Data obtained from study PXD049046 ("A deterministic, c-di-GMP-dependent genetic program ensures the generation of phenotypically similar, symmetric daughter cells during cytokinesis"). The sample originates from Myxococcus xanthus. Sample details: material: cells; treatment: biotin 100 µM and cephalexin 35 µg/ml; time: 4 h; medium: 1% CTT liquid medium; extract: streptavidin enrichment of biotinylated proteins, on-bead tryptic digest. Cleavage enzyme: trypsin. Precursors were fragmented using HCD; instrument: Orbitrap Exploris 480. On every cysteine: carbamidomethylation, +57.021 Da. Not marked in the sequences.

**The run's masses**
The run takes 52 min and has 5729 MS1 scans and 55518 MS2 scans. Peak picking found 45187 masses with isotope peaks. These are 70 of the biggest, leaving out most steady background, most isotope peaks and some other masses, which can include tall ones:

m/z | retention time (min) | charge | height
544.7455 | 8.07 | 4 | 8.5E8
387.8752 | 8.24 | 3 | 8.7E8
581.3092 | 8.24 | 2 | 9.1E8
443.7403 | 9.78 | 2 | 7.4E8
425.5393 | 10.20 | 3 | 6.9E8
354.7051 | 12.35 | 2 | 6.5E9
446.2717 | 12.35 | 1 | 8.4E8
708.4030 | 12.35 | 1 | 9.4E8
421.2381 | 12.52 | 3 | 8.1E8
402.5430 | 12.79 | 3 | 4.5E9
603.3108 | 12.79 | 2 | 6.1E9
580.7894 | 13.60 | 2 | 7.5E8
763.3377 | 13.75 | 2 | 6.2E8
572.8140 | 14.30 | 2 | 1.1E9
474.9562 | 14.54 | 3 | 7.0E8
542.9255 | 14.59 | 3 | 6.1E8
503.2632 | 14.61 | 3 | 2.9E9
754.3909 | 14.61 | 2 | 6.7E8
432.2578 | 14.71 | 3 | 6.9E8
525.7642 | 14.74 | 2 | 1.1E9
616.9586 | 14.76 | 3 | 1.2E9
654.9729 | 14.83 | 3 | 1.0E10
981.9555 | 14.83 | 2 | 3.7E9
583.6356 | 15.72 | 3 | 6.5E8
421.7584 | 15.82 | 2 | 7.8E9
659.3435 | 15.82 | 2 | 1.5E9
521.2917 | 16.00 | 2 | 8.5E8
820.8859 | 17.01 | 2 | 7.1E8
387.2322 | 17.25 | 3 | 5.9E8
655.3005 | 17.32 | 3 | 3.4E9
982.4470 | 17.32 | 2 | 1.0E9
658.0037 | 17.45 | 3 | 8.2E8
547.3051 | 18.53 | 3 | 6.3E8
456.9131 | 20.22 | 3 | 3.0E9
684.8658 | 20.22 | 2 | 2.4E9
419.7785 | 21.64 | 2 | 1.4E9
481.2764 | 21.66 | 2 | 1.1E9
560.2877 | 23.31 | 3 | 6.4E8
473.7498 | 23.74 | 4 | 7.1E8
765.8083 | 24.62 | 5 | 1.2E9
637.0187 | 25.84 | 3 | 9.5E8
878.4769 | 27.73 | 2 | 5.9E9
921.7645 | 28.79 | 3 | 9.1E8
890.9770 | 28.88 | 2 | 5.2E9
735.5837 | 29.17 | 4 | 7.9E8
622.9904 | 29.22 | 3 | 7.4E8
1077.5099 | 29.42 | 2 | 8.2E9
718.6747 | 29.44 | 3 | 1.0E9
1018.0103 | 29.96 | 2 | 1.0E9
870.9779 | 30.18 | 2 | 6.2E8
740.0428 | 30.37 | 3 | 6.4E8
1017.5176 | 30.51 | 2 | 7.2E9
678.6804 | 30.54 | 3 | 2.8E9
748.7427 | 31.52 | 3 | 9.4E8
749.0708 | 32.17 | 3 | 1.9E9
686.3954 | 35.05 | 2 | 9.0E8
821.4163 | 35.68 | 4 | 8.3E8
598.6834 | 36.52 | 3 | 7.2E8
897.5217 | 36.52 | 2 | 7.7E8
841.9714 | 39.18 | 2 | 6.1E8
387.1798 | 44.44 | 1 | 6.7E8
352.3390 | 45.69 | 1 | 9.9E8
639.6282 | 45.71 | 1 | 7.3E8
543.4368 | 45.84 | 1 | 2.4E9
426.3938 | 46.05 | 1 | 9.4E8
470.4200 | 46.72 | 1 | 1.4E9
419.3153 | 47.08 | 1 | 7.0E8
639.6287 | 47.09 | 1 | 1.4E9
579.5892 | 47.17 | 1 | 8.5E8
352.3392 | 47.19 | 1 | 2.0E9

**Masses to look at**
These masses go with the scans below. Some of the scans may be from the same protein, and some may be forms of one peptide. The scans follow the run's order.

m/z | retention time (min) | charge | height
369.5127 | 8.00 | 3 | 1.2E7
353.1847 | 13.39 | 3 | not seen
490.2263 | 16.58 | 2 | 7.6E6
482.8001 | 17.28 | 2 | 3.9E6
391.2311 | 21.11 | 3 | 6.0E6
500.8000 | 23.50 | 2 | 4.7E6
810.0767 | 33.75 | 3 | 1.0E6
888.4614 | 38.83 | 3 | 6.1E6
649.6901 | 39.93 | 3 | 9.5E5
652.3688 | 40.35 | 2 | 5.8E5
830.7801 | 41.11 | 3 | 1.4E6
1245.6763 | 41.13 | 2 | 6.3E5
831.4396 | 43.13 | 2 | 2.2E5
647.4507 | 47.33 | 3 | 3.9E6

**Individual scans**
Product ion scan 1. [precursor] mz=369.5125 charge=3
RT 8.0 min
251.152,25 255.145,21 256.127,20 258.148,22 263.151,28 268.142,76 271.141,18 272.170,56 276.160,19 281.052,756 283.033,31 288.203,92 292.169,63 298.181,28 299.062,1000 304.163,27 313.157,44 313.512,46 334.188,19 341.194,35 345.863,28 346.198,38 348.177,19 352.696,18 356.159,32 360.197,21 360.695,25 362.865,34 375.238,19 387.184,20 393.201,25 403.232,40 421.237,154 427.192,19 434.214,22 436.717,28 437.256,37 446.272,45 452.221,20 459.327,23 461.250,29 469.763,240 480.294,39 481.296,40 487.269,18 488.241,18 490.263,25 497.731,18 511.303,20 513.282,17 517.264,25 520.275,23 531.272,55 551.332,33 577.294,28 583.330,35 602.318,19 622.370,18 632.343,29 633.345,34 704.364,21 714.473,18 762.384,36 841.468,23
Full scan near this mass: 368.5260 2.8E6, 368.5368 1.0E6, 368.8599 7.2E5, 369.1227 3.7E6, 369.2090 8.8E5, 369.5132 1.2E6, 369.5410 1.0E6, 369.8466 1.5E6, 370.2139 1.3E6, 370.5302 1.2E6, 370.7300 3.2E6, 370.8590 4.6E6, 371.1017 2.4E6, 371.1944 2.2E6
Matches: unidentified

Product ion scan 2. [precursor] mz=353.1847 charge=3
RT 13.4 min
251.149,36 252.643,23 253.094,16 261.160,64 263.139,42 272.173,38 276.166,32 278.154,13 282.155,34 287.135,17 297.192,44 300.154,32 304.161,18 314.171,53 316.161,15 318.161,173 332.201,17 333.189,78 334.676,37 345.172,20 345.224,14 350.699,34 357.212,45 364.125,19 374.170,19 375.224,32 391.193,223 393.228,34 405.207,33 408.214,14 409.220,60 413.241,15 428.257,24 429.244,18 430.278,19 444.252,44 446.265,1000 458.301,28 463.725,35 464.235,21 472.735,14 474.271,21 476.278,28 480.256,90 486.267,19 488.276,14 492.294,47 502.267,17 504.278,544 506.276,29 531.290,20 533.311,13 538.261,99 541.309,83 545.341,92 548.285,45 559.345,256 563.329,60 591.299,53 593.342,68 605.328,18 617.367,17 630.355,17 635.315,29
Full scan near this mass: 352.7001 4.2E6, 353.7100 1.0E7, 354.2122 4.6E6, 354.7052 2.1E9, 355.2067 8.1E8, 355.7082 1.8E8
Matches:
  LEDHAVFAR [0.90]
Protein: Acetyltransferase, GNAT family (MXAN_1079, Q1DDD4)
Marked peaks: 350.699 -> y6^2 | 393.228 -> y3 | 408.214 -> y7^2 | 463.725 -> y8-18^2 | 472.735 -> y8^2 | 492.294 -> y4 | 563.329 -> y5

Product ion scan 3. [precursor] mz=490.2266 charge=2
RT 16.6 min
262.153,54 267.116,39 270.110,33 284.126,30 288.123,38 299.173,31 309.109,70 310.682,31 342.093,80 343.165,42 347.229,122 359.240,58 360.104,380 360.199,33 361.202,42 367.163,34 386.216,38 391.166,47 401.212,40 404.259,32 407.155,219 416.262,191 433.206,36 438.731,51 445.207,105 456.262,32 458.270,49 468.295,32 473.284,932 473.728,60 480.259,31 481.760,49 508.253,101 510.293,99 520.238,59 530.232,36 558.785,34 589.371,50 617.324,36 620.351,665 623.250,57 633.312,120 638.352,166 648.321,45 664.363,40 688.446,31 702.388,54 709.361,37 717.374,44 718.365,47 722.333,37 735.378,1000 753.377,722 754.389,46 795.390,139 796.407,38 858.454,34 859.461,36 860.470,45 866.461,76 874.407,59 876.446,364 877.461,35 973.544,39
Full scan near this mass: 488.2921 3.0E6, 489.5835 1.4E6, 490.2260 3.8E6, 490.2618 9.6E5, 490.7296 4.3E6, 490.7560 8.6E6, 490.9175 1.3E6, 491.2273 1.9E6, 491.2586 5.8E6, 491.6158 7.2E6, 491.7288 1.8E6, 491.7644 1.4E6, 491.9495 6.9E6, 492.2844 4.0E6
Matches:
  DEDFGGLAR [0.99]
Protein: Uncharacterized protein (BHS09_18195, A0A4Y6DH79)
Marked peaks: 299.173 -> int(GGLA) | 310.682 -> y6^2 | 342.093 -> b3-18 | 359.240 -> y3 | 360.104 -> b3 | 416.262 -> y4 | 473.284 -> y5 | 620.351 -> y6 | 717.374 -> y7-18 | 735.378 -> y7
Likely also present: NLDQYISK (2+, m/z 490.76): 347.229 -> y3 | 510.293 -> y4 | 638.352 -> y5 | 753.377 -> y6 | 866.461 -> y7

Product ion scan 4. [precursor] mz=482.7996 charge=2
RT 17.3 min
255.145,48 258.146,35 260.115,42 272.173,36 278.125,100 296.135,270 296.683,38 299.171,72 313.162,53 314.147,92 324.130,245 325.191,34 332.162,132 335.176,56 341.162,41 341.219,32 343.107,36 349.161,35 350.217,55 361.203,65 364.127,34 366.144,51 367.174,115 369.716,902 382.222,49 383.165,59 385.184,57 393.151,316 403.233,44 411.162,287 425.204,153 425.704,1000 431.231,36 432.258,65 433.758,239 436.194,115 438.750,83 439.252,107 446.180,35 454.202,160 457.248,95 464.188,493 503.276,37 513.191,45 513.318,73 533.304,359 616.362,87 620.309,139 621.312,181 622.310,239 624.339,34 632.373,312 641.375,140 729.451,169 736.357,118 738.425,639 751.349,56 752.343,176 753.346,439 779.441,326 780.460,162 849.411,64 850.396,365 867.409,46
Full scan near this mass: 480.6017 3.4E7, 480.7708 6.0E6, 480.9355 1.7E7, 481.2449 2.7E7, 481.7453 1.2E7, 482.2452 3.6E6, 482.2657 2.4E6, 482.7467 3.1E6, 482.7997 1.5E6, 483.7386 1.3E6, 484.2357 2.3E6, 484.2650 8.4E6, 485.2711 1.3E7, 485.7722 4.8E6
Matches:
  LLPQRPLGA [0.40]
  something else [0.60]
Protein: RedF (redF, Q5U9F3), if the peptide is right
Marked peaks: 361.203 -> y7-17^2 | 369.716 -> y7^2 | 513.318 -> y5 | 624.339 -> y6-17 | 641.375 -> y6 | 738.425 -> y7
Likely also present: SPFVTSGIR (2+, m/z 482.27): 332.162 -> b3 | 431.231 -> b4 | 432.258 -> y4 | 533.304 -> y5 | 632.373 -> y6 | 779.441 -> y7

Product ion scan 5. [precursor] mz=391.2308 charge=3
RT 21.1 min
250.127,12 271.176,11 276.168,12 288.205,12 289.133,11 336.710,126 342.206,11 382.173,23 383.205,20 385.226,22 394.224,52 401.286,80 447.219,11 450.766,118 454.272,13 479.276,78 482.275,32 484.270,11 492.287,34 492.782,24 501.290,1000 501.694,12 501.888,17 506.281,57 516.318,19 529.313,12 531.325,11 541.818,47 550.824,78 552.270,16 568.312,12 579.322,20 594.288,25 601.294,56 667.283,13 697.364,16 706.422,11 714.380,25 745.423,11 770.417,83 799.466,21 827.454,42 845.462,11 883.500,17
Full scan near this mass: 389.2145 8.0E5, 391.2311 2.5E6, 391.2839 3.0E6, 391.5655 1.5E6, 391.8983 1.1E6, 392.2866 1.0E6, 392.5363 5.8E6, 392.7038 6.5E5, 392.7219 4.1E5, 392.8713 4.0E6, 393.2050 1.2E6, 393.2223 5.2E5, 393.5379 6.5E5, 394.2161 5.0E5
Matches: none found

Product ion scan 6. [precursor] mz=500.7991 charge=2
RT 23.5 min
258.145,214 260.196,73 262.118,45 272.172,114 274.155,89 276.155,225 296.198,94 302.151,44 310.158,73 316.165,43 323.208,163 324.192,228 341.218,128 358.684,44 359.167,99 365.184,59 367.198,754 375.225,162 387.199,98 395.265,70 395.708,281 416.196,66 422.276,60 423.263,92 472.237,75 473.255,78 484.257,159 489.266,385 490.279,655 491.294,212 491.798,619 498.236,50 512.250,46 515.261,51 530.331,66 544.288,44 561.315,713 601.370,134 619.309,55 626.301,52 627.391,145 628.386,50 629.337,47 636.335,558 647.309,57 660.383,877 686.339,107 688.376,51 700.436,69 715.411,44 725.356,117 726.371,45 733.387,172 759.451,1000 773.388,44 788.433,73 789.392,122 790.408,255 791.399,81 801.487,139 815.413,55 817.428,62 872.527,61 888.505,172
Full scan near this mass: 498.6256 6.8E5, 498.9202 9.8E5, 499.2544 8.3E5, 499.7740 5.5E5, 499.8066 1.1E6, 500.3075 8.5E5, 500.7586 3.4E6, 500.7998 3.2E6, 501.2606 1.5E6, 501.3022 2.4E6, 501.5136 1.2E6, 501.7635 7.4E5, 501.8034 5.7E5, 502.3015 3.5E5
Matches:
  QLVVAPFAR [0.99]
Protein: Acetyltransferase, GNAT family (MXAN_1079, Q1DDD4)
Marked peaks: 316.165 -> int(APF) | 323.208 -> b3-18 | 324.192 -> b3-17 | 341.218 -> b3 | 422.276 -> b4-18 | 423.263 -> b4-17 | 473.255 -> y4-17 | 490.279 -> y4 | 491.798 -> precursor-18^2 | 544.288 -> y5-17 | 561.315 -> y5 | 660.383 -> y6 | 759.451 -> y7 | 872.527 -> y8

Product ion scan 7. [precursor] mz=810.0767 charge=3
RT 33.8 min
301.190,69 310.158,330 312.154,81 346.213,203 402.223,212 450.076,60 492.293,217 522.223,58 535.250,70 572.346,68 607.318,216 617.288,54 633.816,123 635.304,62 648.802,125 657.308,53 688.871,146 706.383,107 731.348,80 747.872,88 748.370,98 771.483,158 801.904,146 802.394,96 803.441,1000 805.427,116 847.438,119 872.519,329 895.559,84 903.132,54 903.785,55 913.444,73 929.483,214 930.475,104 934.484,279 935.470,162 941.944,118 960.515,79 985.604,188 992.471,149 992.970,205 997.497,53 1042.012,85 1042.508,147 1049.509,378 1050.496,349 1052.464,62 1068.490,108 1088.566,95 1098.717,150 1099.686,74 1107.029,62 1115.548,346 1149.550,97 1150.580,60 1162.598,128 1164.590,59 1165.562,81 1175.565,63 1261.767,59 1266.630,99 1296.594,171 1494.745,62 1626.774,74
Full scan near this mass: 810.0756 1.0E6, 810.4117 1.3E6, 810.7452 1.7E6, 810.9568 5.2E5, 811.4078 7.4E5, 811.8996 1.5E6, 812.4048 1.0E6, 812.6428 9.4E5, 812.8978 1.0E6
Matches:
  VVFVTGHDGK[+226.0776]IDMPVDAVFR [0.85]
  something else [0.15]
Protein: RedF (redF, Q5U9F3)
Marked peaks: 312.154 -> int(PVD) | 346.213 -> b3 | 402.223 -> y7^2 | 492.293 -> y4 | 607.318 -> y5 | 633.816 -> b10^2 | 706.383 -> y6 | 747.872 -> b12^2 | 748.370 -> b12^2 13C | 803.441 -> y7 | 913.444 -> y14^2 | 934.484 -> y8 | 941.944 -> y15^2 | 992.471 -> y16^2 | 992.970 -> y16^2 13C | 1042.012 -> y17^2 | 1042.508 -> y17^2 13C | 1049.509 -> y9 | 1107.029 -> y18-17^2 | 1115.548 -> y18^2 | 1162.598 -> y10 | 1266.630 -> b10 | 1494.745 -> b12

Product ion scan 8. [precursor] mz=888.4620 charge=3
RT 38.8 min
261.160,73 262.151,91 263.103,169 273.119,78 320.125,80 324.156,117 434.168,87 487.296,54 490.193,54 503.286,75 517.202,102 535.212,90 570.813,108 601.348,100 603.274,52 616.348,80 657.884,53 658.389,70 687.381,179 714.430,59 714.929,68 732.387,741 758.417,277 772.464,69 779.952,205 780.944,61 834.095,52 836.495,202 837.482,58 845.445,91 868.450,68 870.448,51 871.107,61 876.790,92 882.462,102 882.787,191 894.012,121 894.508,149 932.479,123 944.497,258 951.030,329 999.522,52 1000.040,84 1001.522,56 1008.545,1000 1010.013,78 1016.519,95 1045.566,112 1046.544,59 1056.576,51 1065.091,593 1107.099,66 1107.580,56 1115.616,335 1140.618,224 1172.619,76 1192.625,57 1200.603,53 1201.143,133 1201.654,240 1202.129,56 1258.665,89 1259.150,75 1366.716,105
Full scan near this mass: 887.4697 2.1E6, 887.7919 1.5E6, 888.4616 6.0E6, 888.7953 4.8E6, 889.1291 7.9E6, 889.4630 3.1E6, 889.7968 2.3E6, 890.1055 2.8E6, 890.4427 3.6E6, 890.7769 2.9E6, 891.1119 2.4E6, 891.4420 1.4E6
Matches:
  LFLELGVDEPSPPEPVWAAEIAQR [0.99]
Protein: Acetyltransferase, GNAT family (MXAN_1079, Q1DDD4)
Marked peaks: 261.160 -> b2 | 324.156 -> int(PPE) | 487.296 -> y4 | 503.286 -> b4 | 570.813 -> y10^2 | 616.348 -> y5 | 687.381 -> y6 | 732.387 -> y13^2 | 758.417 -> y7 | 772.464 -> b7 | 882.462 -> precursor-18^3 | 882.787 -> precursor-17^3 | 944.497 -> y8 | 1140.618 -> y10 | 1366.716 -> y12

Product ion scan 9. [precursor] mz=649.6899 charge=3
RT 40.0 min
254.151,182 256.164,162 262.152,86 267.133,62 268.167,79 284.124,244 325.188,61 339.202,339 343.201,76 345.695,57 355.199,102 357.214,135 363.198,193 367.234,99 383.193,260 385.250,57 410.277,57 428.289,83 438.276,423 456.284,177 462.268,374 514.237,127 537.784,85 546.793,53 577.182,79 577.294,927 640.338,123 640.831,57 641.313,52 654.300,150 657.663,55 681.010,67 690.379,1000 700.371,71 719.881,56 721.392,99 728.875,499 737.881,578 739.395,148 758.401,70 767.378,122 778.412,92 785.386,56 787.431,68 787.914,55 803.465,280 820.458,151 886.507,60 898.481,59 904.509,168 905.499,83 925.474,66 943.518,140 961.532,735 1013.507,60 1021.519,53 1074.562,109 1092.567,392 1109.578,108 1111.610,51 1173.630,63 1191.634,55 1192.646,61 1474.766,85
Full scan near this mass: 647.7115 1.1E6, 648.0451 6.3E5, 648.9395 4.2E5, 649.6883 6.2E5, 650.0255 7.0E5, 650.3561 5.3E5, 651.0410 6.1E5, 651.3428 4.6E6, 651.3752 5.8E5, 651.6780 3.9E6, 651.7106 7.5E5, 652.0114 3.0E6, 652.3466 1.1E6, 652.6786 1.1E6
Matches: no confident match

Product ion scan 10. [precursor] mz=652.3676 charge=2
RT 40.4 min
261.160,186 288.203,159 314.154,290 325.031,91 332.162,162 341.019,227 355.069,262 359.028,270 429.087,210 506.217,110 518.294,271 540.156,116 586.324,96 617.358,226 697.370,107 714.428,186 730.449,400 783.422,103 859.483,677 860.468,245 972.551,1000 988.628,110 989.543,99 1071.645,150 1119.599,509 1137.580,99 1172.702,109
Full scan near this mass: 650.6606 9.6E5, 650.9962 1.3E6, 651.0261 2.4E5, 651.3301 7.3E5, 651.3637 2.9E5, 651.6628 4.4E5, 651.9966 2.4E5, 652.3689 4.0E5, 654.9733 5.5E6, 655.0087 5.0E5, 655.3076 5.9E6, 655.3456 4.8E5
Matches:
  MTVLELVTELR [0.99]
Protein: Non-ribosomal peptide synthase (MXAN_4596, Q1D3K9)
Marked peaks: 288.203 -> y2 | 314.154 -> b3-18 | 332.162 -> b3 | 518.294 -> y4 | 617.358 -> y5 | 730.449 -> y6 | 859.483 -> y7 | 1071.645 -> y9 | 1172.702 -> y10

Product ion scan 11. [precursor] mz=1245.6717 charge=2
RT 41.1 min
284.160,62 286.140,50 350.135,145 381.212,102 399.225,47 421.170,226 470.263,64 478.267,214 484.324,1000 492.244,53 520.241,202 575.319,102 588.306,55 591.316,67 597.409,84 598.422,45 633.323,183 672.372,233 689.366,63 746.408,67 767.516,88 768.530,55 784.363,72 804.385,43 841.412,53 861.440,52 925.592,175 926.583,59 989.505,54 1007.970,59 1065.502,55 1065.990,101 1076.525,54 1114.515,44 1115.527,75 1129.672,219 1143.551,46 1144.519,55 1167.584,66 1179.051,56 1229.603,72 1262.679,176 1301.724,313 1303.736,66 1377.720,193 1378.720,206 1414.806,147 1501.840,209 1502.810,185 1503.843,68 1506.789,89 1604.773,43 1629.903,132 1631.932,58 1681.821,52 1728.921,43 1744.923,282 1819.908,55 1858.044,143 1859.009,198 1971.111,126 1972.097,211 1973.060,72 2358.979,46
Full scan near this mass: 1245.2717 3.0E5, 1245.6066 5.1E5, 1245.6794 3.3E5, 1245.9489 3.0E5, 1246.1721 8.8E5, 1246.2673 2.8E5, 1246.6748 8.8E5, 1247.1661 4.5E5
Matches:
  AYDAVLLDQSLGDGFGTGLIPLVR [0.90]
Protein: RedF (redF, Q5U9F3)
Marked peaks: 286.140 -> int(DAV) | 350.135 -> b3 | 399.225 -> int(DAVL) | 421.170 -> b4 | 470.263 -> int(LLDQ) | 484.324 -> y4 | 492.244 -> a5 | 520.241 -> b5 | 597.409 -> y5 | 633.323 -> b6 | 746.408 -> b7 | 767.516 -> y7 | 861.440 -> b8 | 925.592 -> y9 | 989.505 -> b9 | 1076.525 -> b10 | 1129.672 -> y11 | 1229.603 -> b12-17 | 1301.724 -> y13 | 1414.806 -> y14 | 1501.840 -> y15 | 1604.773 -> b16-18 | 1629.903 -> y16 | 1744.923 -> y17 | 1971.111 -> y19

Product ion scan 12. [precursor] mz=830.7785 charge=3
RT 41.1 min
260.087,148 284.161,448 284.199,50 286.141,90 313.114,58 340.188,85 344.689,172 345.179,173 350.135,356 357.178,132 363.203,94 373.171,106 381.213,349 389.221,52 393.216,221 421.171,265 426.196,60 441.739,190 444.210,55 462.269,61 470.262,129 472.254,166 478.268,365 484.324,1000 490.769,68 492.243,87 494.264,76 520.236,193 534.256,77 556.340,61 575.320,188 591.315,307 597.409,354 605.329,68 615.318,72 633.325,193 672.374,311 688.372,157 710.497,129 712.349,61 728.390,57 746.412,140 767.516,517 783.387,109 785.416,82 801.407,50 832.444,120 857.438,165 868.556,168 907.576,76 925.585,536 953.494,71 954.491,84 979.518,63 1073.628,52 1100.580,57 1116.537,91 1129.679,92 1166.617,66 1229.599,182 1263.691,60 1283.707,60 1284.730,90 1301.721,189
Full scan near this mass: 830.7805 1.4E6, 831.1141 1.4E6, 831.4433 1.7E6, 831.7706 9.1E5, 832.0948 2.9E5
The same neutral mass as scan 11, in a different charge state and at about the same time. Shared peaks include scan 11's b6, b7, y4, y5, y7, y9, y11 and y13.
Matches:
  AYDAVLLDQSLGDGFGTGLIPLVR [0.99]
Protein: RedF (redF, Q5U9F3)
Marked peaks: 284.199 -> int(AVL) | 286.141 -> int(DAV) | 350.135 -> b3 | 357.178 -> int(LDQ) | 373.171 -> int(SLGD) | 421.171 -> b4 | 444.210 -> int(LDQS) | 470.262 -> int(LLDQ) | 484.324 -> y4 | 492.243 -> a5 | 520.236 -> b5 | 556.340 -> y11-18^2 | 597.409 -> y5 | 605.329 -> a6 | 615.318 -> b6-18 | 633.325 -> b6 | 710.497 -> y6 | 728.390 -> b7-18 | 746.412 -> b7 | 767.516 -> y7 | 868.556 -> y8 | 907.576 -> y9-18 | 925.585 -> y9 | 1129.679 -> y11 | 1229.599 -> b12-17 | 1283.707 -> y13-18 | 1301.721 -> y13

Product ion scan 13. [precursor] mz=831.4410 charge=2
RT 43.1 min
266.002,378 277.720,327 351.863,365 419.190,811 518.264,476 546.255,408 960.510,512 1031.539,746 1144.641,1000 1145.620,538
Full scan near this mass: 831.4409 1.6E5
Matches:
  DVFGVLAQDVVDSVAK [0.90]
Protein: PD-(D/E)XK motif protein (MXAN_3603, Q1D6D2)
Marked peaks: 419.190 -> b4 | 518.264 -> b5 | 960.510 -> y9 | 1031.539 -> y10 | 1144.641 -> y11

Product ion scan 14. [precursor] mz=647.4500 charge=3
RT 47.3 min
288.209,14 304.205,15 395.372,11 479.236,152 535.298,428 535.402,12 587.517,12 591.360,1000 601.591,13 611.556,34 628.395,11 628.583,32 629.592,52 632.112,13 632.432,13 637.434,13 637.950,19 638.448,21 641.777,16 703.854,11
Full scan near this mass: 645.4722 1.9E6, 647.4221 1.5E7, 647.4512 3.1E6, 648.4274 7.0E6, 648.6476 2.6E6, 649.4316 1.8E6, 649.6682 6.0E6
Matches: none found

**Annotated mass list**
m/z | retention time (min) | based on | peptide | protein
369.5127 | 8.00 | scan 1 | no label | -
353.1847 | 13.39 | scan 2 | LEDHAVFAR | Acetyltransferase, GNAT family (Q1DDD4)
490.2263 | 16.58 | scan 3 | DEDFGGLAR | Uncharacterized protein (A0A4Y6DH79)
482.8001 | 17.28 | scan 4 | LLPQRPLGA (only a guess) | redF, if the peptide is right
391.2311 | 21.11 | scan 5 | no label | -
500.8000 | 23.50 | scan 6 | QLVVAPFAR | Acetyltransferase, GNAT family (Q1DDD4)
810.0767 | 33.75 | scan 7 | VVFVTGHDGK[+226.0776]IDMPVDAVFR | redF
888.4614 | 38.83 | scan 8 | LFLELGVDEPSPPEPVWAAEIAQR | Acetyltransferase, GNAT family (Q1DDD4)
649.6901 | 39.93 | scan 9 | no label | -
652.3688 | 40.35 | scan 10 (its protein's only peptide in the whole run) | MTVLELVTELR | Non-ribosomal peptide synthase (Q1D3K9) (rests on one peptide)
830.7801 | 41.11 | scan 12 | AYDAVLLDQSLGDGFGTGLIPLVR | redF
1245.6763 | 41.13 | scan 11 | AYDAVLLDQSLGDGFGTGLIPLVR | redF
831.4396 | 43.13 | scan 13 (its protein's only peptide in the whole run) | DVFGVLAQDVVDSVAK | PD-(D/E)XK motif protein (Q1D6D2) (rests on one peptide)
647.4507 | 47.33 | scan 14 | no label | -

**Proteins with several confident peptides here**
- Scans 2, 6 and 8: 3 peptides of Acetyltransferase, GNAT family (MXAN_1079, Q1DDD4). These scans cover residues 15-47 and 74-82 of its 278 residues.
- Scans 7, 11 and 12: 2 peptides of RedF (redF, Q5U9F3). These scans cover residues 54-77 and 85-104 of its 127 residues. Scan 4 may belong here too.